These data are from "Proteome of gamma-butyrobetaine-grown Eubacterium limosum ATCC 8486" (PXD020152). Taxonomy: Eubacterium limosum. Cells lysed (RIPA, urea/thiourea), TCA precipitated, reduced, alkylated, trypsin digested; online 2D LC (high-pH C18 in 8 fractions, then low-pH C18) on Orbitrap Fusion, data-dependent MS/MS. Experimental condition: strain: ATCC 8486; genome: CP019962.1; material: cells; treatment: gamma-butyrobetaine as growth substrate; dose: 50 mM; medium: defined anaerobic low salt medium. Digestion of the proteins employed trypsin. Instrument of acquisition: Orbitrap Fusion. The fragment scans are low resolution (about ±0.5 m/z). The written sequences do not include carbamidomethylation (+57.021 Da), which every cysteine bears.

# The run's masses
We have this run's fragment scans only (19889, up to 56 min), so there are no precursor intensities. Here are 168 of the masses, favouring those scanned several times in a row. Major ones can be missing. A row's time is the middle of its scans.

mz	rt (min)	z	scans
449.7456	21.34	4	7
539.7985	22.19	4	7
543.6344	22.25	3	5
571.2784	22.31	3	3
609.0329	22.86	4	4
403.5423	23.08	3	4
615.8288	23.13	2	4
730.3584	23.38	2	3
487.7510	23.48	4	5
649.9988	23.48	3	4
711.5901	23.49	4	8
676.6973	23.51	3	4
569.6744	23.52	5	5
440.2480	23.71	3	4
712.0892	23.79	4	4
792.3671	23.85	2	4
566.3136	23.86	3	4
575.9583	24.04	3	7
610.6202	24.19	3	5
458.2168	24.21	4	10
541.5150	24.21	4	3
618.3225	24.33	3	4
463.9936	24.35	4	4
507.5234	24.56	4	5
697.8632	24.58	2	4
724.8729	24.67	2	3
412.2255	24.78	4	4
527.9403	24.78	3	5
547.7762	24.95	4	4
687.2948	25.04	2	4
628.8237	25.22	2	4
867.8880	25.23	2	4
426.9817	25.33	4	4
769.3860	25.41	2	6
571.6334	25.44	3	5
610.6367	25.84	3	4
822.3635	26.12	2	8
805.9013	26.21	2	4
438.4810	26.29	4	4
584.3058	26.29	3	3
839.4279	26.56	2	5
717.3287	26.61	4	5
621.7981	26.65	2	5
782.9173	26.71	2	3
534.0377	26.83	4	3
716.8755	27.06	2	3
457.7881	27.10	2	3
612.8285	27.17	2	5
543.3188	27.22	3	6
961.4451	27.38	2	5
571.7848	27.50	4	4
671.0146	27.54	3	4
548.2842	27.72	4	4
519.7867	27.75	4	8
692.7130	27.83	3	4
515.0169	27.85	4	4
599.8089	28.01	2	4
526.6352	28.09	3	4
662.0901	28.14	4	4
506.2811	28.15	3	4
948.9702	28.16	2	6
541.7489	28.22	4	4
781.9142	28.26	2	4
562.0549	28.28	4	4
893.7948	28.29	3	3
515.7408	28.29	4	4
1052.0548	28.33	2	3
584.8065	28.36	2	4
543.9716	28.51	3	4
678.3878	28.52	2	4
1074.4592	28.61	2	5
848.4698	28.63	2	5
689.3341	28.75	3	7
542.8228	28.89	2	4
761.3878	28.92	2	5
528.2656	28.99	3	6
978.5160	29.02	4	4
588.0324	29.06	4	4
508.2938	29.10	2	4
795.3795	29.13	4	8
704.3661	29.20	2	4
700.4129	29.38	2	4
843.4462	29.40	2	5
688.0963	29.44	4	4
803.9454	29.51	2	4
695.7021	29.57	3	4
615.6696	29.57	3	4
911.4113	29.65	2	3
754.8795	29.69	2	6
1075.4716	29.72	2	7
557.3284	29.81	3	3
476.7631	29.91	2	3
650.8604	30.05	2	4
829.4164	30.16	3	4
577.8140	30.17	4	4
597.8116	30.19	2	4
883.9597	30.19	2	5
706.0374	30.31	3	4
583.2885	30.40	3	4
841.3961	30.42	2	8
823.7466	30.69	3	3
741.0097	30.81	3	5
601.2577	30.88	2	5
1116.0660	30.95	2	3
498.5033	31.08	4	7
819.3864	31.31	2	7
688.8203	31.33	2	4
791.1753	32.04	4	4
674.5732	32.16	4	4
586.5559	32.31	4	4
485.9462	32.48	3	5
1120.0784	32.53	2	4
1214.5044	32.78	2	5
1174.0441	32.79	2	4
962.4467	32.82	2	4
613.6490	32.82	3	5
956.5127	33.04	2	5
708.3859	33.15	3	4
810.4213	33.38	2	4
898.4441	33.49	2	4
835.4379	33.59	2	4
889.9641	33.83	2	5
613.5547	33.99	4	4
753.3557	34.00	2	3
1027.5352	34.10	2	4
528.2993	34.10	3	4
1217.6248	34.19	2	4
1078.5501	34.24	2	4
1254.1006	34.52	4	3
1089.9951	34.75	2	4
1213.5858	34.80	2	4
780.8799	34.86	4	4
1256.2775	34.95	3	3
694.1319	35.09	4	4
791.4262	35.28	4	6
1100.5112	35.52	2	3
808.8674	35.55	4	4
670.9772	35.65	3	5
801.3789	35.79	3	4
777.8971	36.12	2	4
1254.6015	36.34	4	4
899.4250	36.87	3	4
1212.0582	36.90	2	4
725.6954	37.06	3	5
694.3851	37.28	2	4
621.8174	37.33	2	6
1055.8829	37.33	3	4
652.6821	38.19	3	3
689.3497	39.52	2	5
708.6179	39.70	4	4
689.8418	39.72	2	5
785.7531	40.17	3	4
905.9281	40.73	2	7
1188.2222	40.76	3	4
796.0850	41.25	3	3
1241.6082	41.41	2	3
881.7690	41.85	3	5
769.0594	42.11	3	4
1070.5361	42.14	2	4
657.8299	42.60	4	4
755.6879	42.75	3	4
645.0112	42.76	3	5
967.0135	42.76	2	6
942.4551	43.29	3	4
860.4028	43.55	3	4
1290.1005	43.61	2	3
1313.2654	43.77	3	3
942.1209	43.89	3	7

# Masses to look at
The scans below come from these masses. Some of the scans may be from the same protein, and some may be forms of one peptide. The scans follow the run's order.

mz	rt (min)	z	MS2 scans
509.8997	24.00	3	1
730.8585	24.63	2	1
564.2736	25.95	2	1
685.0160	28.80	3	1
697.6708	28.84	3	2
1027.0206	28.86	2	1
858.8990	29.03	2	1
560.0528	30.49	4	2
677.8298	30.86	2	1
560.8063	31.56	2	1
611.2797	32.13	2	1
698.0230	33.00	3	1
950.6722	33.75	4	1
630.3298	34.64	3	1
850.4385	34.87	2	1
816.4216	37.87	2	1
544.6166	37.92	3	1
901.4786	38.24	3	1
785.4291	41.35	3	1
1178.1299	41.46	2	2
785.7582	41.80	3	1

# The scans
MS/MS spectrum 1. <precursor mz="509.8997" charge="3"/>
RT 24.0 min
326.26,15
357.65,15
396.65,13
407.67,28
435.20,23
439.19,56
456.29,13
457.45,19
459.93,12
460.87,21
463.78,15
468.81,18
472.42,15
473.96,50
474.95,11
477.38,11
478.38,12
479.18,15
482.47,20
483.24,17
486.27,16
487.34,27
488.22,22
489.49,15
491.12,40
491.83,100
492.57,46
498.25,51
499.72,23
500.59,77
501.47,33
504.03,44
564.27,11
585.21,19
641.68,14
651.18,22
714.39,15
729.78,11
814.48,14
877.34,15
Identified fragments:
ion	m/z
y(4)	435.20
y(5)	564.27
y(6)	651.18
y(6) 2+	326.26
y(7)	814.48
y(7) 2+	407.67
y(8) 2+	472.42
b(4)	486.27
b(5)	585.21
b(6)	714.39
b(6) 2+	357.65
b(7)	877.34
b(7) 2+	439.19
b(8)-H2O 2+	473.96
parent-H2O 3+	504.03
ID: NIEEVEYSESSNK
Chance of being right: 99%

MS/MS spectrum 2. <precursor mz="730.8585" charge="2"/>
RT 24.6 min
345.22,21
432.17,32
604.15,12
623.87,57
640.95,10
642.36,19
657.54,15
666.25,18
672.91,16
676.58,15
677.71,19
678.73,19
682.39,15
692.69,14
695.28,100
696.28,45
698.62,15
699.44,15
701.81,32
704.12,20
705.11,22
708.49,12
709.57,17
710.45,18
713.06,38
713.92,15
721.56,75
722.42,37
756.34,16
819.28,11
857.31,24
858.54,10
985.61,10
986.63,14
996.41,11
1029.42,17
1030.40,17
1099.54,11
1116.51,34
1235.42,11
Identified fragments:
ion	m/z
y(3)	345.22
y(4)	432.17
y(6)	642.36
y(7)	756.34
y(8)	857.31
y(9)	985.61
y(11) 2+	623.87
b(5)	604.15
b(6)	705.11
b(7)	819.28
b(9)	1029.42
b(10)	1116.51
parent-H2O 2+	721.56
ID: DVCTQTNPLSPTK
Chance of being right: 99%

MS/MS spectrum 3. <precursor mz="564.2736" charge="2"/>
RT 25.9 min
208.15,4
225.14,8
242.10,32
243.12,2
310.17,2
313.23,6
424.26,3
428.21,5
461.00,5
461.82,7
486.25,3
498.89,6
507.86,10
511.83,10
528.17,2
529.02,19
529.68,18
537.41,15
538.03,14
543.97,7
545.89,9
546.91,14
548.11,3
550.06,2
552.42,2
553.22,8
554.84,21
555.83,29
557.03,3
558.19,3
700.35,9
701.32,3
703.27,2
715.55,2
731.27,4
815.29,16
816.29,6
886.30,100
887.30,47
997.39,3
Identified fragments:
ion	m/z
y(2)	310.17
y(3)	424.26
y(4)	553.22
y(5)	700.35
y(6)	815.29
y(7)	886.30
y(8) 2+	507.86
b(2)	242.10
b(3)	313.23
b(4)	428.21
y(8)-NH3	997.39
b(2)-NH3	225.14
b(5)-NH3	558.19
y(5) iso1	701.32
y(6) iso1	816.29
y(7) iso1	887.30
ID: LQADFENYK
Chance of being right: 99%

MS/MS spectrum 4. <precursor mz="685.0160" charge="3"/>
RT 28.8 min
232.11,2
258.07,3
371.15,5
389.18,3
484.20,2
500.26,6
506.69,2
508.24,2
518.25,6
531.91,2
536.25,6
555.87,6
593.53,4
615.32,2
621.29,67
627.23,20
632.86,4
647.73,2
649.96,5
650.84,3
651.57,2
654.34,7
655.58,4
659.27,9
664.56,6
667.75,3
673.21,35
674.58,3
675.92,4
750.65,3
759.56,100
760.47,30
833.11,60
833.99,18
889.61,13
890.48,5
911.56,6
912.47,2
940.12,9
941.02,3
Identified fragments:
ion	m/z
y(2)	232.11
y(4)	484.20
y(6)	654.34
y(10) 2+	531.91
y(14) 2+	759.56
y(15) 2+	833.11
y(16) 2+	889.61
b(4)	389.18
b(5)	536.25
b(17) 2+	911.56
b(3)-H2O	258.07
b(4)-H2O	371.15
b(5)-H2O	518.25
b(6)-H2O	615.32
y(17) 3+ or b(18) 3+	627.23
y(17) 2+ or b(18) 2+	940.12
ID: SSTLFPQMVGHTIAVHDGR
Chance of being right: 99%

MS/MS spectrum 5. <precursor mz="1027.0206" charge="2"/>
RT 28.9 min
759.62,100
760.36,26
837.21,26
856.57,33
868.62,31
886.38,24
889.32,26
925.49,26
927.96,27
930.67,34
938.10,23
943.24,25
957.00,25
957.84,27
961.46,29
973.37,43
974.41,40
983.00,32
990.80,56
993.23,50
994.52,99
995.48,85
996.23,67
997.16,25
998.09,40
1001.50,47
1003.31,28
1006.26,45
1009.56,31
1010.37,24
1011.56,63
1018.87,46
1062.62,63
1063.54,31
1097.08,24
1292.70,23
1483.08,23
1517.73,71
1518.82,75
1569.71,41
Identified fragments:
ion	m/z
y(8)	868.62
y(10)	1062.62
y(12)	1292.70
y(14)	1517.73
y(14) 2+	759.62
b(15)	1569.71
y(10) iso1	1063.54
y(14) iso1	1518.82
ID: SSTLFPQMVGHTIAVHDGR
Chance of being right: 90%

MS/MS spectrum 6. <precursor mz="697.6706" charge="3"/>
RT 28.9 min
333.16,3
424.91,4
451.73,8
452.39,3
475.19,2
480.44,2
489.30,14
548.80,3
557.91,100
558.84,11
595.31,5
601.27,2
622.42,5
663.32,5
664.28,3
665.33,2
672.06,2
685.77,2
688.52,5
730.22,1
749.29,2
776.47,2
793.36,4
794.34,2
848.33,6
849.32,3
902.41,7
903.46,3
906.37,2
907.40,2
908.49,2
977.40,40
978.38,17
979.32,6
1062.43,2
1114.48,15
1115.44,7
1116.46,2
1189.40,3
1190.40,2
Identified fragments:
ion	m/z
y(8)	902.41
y(8) 2+	451.73
y(10)	1114.48
y(10) 2+	557.91
y(11) 2+	622.42
b(6)	749.29
b(7)	848.33
b(8)	977.40
b(8) 2+	489.30
b(10)	1189.40
b(10) 2+	595.31
y(10)-H2O 2+	548.80
b(14)-H2O 2+	793.36
b(7) iso1	849.32
y(8) iso1	903.46
b(8) iso1	978.38
y(10) iso1	1115.44
b(10) iso1	1190.40
ID: YHVFSDVEPDPSTEIVEK
Chance of being right: 90%

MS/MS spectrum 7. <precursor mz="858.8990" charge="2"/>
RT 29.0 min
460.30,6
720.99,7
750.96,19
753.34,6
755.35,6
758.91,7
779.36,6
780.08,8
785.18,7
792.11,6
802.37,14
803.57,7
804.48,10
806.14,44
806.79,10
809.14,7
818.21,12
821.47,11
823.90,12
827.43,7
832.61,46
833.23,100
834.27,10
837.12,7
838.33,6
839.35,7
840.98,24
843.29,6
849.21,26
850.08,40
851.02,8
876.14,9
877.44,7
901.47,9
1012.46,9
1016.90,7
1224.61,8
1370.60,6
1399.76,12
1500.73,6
Identified fragments:
ion	m/z
y(4)	460.30
y(8)	802.37
y(9)	901.47
y(11)	1224.61
y(13) 2+	758.91
b(12)	1370.60
b(8)-NH3	1012.46
parent-H2O 2+	850.08
y(8) iso1	803.57
ID: SLYECYVNGGNLEAK
Chance of being right: 90%

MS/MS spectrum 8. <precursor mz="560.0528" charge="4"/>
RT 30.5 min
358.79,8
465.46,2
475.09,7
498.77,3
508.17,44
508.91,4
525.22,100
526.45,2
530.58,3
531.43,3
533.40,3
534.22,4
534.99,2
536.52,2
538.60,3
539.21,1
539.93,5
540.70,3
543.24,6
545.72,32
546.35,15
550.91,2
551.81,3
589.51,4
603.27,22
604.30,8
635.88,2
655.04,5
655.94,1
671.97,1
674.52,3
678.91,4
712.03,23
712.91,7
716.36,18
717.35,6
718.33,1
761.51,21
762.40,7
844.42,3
Identified fragments:
ion	m/z
y(5)	546.35
y(6)	603.27
y(7)	716.36
b(10) 2+	589.51
b(11) 2+	655.04
b(12) 2+	712.03
b(13) 2+	761.51
b(13) 3+	508.17
b(14) 3+	545.72
y(6) iso1	604.30
y(7) iso1	717.35
ID: QRPRPNVTEVMNVIGNVEGK
Chance of being right: 99%

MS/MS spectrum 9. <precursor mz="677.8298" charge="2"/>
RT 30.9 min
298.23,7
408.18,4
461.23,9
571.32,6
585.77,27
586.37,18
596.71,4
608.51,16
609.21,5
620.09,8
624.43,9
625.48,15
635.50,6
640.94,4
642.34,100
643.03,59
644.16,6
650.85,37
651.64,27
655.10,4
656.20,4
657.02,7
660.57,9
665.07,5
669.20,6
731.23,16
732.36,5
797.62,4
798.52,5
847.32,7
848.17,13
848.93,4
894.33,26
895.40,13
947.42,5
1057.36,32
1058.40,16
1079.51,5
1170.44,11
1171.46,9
Identified fragments:
ion	m/z
y(3)	408.18
y(4)	571.32
y(5)	731.23
y(6)	894.33
y(7)	1057.36
y(8)	1170.44
y(8) 2+	585.77
y(9) 2+	642.34
b(3)	298.23
b(4)	461.23
b(5)	624.43
b(7)	947.42
y(5) iso1	732.36
y(6) iso1	895.40
y(7) iso1	1058.40
y(8) iso1	1171.46
ID: AIIYYCYNFK
Chance of being right: 99%

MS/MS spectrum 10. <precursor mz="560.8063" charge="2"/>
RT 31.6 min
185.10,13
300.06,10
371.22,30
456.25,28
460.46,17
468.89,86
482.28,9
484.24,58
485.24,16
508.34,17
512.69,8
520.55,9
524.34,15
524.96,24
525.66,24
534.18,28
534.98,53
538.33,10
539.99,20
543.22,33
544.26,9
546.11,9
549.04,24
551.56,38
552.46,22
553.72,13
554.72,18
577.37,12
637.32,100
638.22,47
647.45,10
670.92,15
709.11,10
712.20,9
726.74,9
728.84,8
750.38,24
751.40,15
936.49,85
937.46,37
Identified fragments:
ion	m/z
y(5)	637.32
y(6)	750.38
y(7)	936.49
y(7) 2+	468.89
b(2)	185.10
b(3)	371.22
b(4)	484.24
a(4)	456.25
parent-H2O 2+	551.56
b(4) iso1	485.24
y(5) iso1	638.22
y(7) iso1	937.46
ID: LAWLPEYTK
Chance of being right: 99%

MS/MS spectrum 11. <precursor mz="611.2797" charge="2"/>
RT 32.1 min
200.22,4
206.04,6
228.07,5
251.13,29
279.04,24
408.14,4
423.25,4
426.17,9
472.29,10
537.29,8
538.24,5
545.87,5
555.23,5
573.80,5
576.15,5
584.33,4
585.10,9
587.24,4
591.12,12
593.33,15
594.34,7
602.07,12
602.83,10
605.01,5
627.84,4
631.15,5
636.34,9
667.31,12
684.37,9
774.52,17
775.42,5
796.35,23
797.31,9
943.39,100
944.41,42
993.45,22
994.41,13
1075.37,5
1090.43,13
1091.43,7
Identified fragments:
ion	m/z
y(3)	423.25
y(5)	667.31
y(6)	796.35
y(7)	943.39
y(7) 2+	472.29
y(8)	1090.43
y(8) 2+	545.87
b(2)	279.04
b(3)	426.17
b(4)	555.23
b(5)	684.37
b(8)	1075.37
b(3)-H2O	408.14
b(4)-H2O	537.29
a(2)	251.13
parent-H2O 2+	602.07
y(6) iso1	797.31
y(7) iso1	944.41
y(8) iso1	1091.43
ID: MFFEEDYIK
Chance of being right: 99%

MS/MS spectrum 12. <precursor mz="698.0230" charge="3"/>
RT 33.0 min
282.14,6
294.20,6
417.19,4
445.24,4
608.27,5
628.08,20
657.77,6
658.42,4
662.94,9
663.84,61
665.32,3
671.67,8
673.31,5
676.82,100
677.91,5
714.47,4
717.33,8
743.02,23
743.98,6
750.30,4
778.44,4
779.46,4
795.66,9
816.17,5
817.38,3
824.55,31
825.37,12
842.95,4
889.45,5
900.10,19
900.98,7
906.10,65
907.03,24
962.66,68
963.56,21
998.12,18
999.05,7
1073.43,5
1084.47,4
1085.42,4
Identified fragments:
ion	m/z
y(2)	294.20
y(6)	717.33
y(9)	1073.43
y(12) 2+	657.77
y(13) 2+	714.47
y(14) 2+	743.02
y(15) 2+	824.55
y(16) 2+	906.10
y(17) 2+	962.66
y(18) 2+	998.12
b(3)	282.14
b(4)	445.24
b(5)	608.27
b(6)	665.32
b(7)	778.44
b(17) 2+	900.10
a(4)	417.19
ID: PAIYYGIGAIEQVGNHDFK
Chance of being right: 99%

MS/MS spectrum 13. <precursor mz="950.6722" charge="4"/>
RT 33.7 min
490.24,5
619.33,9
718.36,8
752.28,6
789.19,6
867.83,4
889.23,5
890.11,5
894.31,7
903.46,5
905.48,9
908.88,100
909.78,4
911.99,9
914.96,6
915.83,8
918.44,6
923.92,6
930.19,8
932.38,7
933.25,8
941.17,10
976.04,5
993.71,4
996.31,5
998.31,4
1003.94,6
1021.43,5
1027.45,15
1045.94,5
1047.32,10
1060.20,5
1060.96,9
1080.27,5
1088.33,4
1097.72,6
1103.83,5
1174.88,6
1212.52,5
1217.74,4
Identified fragments:
ion	m/z
y(4)	490.24
y(5)	619.33
y(6)	718.36
y(8)	918.44
y(9)	1047.32
ID: MEQNVDETVKEEATEEQTTEEQTAEEAVEDVEK at M+2
Chance of being right: 85%

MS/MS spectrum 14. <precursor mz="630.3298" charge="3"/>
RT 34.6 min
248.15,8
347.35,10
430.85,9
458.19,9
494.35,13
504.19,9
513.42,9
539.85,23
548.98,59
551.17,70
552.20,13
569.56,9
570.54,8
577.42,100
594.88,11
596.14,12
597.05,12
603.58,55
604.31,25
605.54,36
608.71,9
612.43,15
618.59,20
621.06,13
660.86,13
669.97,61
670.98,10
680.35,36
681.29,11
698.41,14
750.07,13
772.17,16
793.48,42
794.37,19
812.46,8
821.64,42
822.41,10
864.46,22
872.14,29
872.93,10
Identified fragments:
ion	m/z
y(2)	248.15
y(3)	347.35
y(4)	494.35
y(5)	551.17
y(6)	680.35
y(7)	793.48
y(8)	864.46
b(8) 2+	513.42
b(9) 2+	548.98
b(10) 2+	605.54
b(11) 2+	669.97
b(12) 2+	698.41
b(13) 2+	772.17
b(14) 2+	821.64
b(15) 2+	872.14
b(8)-H2O 2+	504.19
b(9)-H2O 2+	539.85
b(11)-H2O 2+	660.86
b(14)-H2O 2+	812.46
y(5) iso1	552.20
y(6) iso1	681.29
y(7) iso1	794.37
ID: EKTDIYQFALEGFVTK
Chance of being right: 99%

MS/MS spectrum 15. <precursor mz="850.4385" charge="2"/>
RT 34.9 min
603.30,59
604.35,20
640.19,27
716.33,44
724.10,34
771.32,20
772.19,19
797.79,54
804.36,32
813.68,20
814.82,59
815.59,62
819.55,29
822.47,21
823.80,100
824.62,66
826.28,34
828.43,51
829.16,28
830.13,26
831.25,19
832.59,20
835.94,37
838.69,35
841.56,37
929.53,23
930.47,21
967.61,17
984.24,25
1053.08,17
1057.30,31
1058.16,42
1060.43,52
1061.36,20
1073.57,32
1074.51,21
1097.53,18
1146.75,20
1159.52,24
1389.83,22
Identified fragments:
ion	m/z
y(6)	603.30
y(7)	716.33
y(8)	815.59
y(9)	929.53
y(10)	1060.43
y(11)	1159.52
y(13)	1389.83
b(6)	640.19
b(7)	771.32
b(9)	984.24
b(10)	1097.53
parent-H2O 2+	841.56
y(6) iso1	604.35
y(10) iso1	1061.36
ID: PNVTEVMNVIGNVEGK
Chance of being right: 90%

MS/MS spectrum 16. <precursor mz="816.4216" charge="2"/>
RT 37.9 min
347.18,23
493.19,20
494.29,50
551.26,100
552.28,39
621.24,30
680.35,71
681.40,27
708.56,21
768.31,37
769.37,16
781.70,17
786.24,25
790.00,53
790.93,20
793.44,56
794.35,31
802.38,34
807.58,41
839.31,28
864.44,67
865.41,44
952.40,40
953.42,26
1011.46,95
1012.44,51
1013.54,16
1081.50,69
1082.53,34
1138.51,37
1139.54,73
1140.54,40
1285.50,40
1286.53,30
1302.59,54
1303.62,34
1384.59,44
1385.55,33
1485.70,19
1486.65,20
Compared with scan 14, this peptide measures about 257.14 Da lighter. Shared peaks include that scan's y(3), y(4), y(5), y(6), y(7) and y(8).
Identified fragments:
ion	m/z
y(3)	347.18
y(4)	494.29
y(5)	551.26
y(6)	680.35
y(7)	793.44
y(8)	864.44
y(9)	1011.46
y(10)	1139.54
y(11)	1302.59
y(12) 2+	708.56
b(4)	493.19
b(5)	621.24
b(6)	768.31
b(7)	839.31
b(8)	952.40
b(9)	1081.50
b(10)	1138.51
b(11)	1285.50
b(12)	1384.59
b(13)	1485.70
parent-H2O 2+	807.58
y(5) iso1	552.28
y(6) iso1	681.40
b(6) iso1	769.37
y(7) iso1	794.35
y(8) iso1	865.41
b(8) iso1	953.42
y(9) iso1	1012.44
b(9) iso1	1082.53
y(10) iso1	1140.54
b(11) iso1	1286.53
y(11) iso1	1303.62
b(12) iso1	1385.55
b(13) iso1	1486.65
ID: TDIYQFALEGFVTK
Chance of being right: 99%

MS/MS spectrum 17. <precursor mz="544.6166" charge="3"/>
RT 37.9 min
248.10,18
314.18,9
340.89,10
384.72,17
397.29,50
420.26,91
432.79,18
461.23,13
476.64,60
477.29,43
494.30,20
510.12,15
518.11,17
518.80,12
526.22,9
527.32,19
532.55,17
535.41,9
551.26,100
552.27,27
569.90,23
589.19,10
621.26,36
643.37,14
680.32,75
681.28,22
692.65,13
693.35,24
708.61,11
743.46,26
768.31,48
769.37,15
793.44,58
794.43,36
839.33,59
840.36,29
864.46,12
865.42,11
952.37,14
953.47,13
Same neutral mass as scan 16, in a different charge state and at about the same time. Recurring here: that scan's b(7), b(8), y(4), y(5), y(6), y(7), y(8) and y(12) 2+.
Identified fragments:
ion	m/z
y(2)	248.10
y(4)	494.30
y(5)	551.26
y(6)	680.32
y(6) 2+	340.89
y(7)	793.44
y(7) 2+	397.29
y(8)	864.46
y(8) 2+	432.79
y(12) 2+	708.61
b(5)	621.26
b(6)	768.31
b(7)	839.33
b(7) 2+	420.26
b(8)	952.37
b(8) 2+	476.64
b(10) 2+	569.90
b(13) 2+	743.46
y(5) iso1	552.27
y(6) iso1	681.28
b(6) iso1	769.37
y(7) iso1	794.43
b(7) iso1	840.36
ID: TDIYQFALEGFVTK
Chance of being right: 99%

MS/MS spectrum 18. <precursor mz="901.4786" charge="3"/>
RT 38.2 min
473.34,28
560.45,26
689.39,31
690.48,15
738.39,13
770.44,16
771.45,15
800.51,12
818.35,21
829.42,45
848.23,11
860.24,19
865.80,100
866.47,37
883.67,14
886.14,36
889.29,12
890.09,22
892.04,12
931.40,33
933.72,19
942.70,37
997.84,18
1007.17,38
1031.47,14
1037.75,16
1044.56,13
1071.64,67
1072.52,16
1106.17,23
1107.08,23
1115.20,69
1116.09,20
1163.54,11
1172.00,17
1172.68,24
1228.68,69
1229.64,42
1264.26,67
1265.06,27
Identified fragments:
ion	m/z
y(4)	473.34
y(5)	560.45
y(6)	689.39
y(7)	818.35
y(8)	931.40
y(9)	1044.56
y(11)	1228.68
b(8)	860.24
b(16) 2+	829.42
b(17) 2+	886.14
b(18) 2+	942.70
b(19) 2+	1007.17
b(20) 2+	1071.64
b(21) 2+	1115.20
b(22) 2+	1172.00
b(24) 2+	1264.26
b(18)-H2O 2+	933.72
b(21)-H2O 2+	1106.17
y(6) iso1	690.48
y(11) iso1	1229.64
ID: TPPHNLEAEQSVLGAILLEESNIAR at M+1
Chance of being right: 90%

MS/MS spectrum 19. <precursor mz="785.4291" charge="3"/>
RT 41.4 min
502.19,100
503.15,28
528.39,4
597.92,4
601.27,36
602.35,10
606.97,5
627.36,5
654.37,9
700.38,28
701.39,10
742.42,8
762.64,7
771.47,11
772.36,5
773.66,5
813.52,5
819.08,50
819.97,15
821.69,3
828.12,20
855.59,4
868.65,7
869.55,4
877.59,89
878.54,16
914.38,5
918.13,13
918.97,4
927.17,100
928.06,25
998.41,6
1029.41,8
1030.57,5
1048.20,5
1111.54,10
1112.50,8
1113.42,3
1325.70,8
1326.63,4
Identified fragments:
ion	m/z
y(4)	502.19
y(5)	601.27
y(6)	700.38
y(7)	813.52
y(8)	914.38
y(9)	1029.41
b(6)	627.36
b(9)	998.41
b(10)	1111.54
b(11) 2+	606.97
b(12)	1325.70
b(14) 2+	771.47
b(15) 2+	828.12
b(16) 2+	877.59
b(17) 2+	927.17
y(15)-H2O 2+	855.59
y(19)-H2O 2+	1048.20
b(11)-H2O 2+	597.92
b(12)-H2O 2+	654.37
b(15)-H2O 2+	819.08
b(17)-H2O 2+	918.13
y(4) iso1	503.15
y(5) iso1	602.35
y(6) iso1	701.39
y(9) iso1	1030.57
b(10) iso1	1112.50
b(12) iso1	1326.63
ID: IQNSAIEELITLDTLVVPEEK
Chance of being right: 90%

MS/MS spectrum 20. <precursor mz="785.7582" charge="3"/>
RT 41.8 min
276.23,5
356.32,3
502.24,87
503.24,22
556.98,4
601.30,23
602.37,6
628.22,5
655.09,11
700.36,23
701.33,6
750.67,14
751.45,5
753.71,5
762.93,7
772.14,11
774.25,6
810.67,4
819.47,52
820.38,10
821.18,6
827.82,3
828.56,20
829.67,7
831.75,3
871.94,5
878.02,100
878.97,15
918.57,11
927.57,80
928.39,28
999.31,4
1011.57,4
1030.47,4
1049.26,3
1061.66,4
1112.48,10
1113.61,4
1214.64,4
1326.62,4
Against scan 19, this peptide measures about 0.99 Da heavier. Recurring here: that scan's b(15) 2+, b(16) 2+, b(17) 2+, y(4), y(5) and y(6).
Identified fragments:
ion	m/z
y(2)	276.23
y(4)	502.24
y(5)	601.30
y(6)	700.36
b(6)	628.22
b(10)	1112.48
b(10) 2+	556.98
b(12)	1326.62
b(14) 2+	772.14
b(15) 2+	828.56
b(16) 2+	878.02
b(17) 2+	927.57
y(9)-H2O	1011.57
b(12)-H2O 2+	655.09
b(14)-H2O 2+	762.93
b(15)-H2O 2+	819.47
b(17)-H2O 2+	918.57
y(4) iso1	503.24
y(5) iso1	602.37
y(6) iso1	701.33
b(10) iso1	1113.61
ID: IQN(deam)SAIEELITLDTLVVPEEK
Chance of being right: 55%
Other contenders: IQ(deam)NSAIEELITLDTLVVPEEK, probability 25%
The peaks do not settle the modification site.

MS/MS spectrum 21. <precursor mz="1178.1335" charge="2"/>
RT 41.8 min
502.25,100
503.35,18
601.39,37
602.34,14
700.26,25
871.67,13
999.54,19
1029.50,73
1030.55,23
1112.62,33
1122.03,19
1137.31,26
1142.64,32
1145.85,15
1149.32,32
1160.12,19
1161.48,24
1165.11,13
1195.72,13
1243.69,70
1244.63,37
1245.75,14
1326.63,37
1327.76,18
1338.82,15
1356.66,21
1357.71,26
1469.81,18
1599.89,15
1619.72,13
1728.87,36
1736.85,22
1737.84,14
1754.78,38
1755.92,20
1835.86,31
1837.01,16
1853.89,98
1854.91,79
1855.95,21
Identified fragments:
ion	m/z
y(4)	502.25
y(5)	601.39
y(6)	700.26
y(9)	1029.50
y(10)	1142.64
y(11)	1243.69
y(12)	1356.66
y(13)	1469.81
y(20) 2+	1122.03
b(9)	999.54
b(10)	1112.62
b(12)	1326.63
b(16)	1754.78
b(17)	1853.89
y(12)-H2O	1338.82
b(11)-H2O	1195.72
b(16)-H2O	1736.85
b(17)-H2O	1835.86
y(4) iso1	503.35
y(5) iso1	602.34
y(9) iso1	1030.55
y(11) iso1	1244.63
b(12) iso1	1327.76
b(16) iso1	1755.92
b(17) iso1	1854.91
ID: IQN(deam)SAIEELITLDTLVVPEEK
Chance of being right: 25%
Other contenders: IQ(deam)NSAIEELITLDTLVVPEEK, probability 10%
The peaks do not settle the modification site.

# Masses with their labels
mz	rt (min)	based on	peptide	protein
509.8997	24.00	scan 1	NIEEVEYSESSNK	Cation-efflux pump (A0AAC9QYJ8)
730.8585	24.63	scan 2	DVCTQTNPLSPTK	Butanol dehydrogenase (A0AAC9QRL0)
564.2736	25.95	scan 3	LQADFENYK	grpE
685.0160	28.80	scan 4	SSTLFPQMVGHTIAVHDGR	rpsS
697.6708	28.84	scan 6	YHVFSDVEPDPSTEIVEK	Butanol dehydrogenase (A0AAC9QRL0)
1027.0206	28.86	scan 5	SSTLFPQMVGHTIAVHDGR	rpsS
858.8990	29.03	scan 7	SLYECYVNGGNLEAK	Butanol dehydrogenase (A0AAC9QRL0)
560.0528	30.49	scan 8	QRPRPNVTEVMNVIGNVEGK	prs
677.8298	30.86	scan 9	AIIYYCYNFK	Butanol dehydrogenase (A0AAC9QRL0)
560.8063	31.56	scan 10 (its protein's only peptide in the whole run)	LAWLPEYTK	Replicative DNA helicase (A0AAC9QRT5) (rests on one peptide)
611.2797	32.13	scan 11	MFFEEDYIK	Butanol dehydrogenase (A0AAC9QRL0)
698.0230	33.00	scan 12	PAIYYGIGAIEQVGNHDFK	Butanol dehydrogenase (A0AAC9QRL0)
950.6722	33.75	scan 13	MEQNVDETVKEEATEEQTTEEQTAEEAVEDVEK at M+2	grpE
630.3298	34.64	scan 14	EKTDIYQFALEGFVTK	grpE
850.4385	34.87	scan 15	PNVTEVMNVIGNVEGK	prs
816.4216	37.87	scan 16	TDIYQFALEGFVTK	grpE
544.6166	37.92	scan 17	TDIYQFALEGFVTK	grpE
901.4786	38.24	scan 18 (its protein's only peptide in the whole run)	TPPHNLEAEQSVLGAILLEESNIAR at M+1	Replicative DNA helicase (A0AAC9QRT5) (rests on one peptide)
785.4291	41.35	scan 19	IQNSAIEELITLDTLVVPEEK	prs
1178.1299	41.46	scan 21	IQN(deam)SAIEELITLDTLVVPEEK (only a guess)	prs, if the peptide is right
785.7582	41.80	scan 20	IQN(deam)SAIEELITLDTLVVPEEK (uncertain)	prs, if the peptide is right

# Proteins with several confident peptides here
- Scans 2, 6, 7, 9, 11 and 12: 6 peptides of Butanol dehydrogenase (B2M23_02350, A0AAC9QRL0). These scans cover residues 14-32, 62-79, 106-115, 117-125, 222-236 and 359-371 of its 385 residues.
- Scans 3, 13, 14, 16 and 17: 4 peptides of Protein GrpE (grpE, A0AAC9QU23). These scans cover residues 7-39, 58-66 and 72-87 of its 186 residues.
- Scans 8, 15 and 19: 3 peptides of Ribose-phosphate pyrophosphokinase (prs, A0AAC9QT26). These scans cover residues 197-216 and 263-283 of its 319 residues. Scans 20 and 21 may belong here too.
- Scans 10 and 18: 2 peptides of Replicative DNA helicase (B2M23_03050, A0AAC9QRT5). These scans cover residues 6-30 and 424-432 of its 446 residues.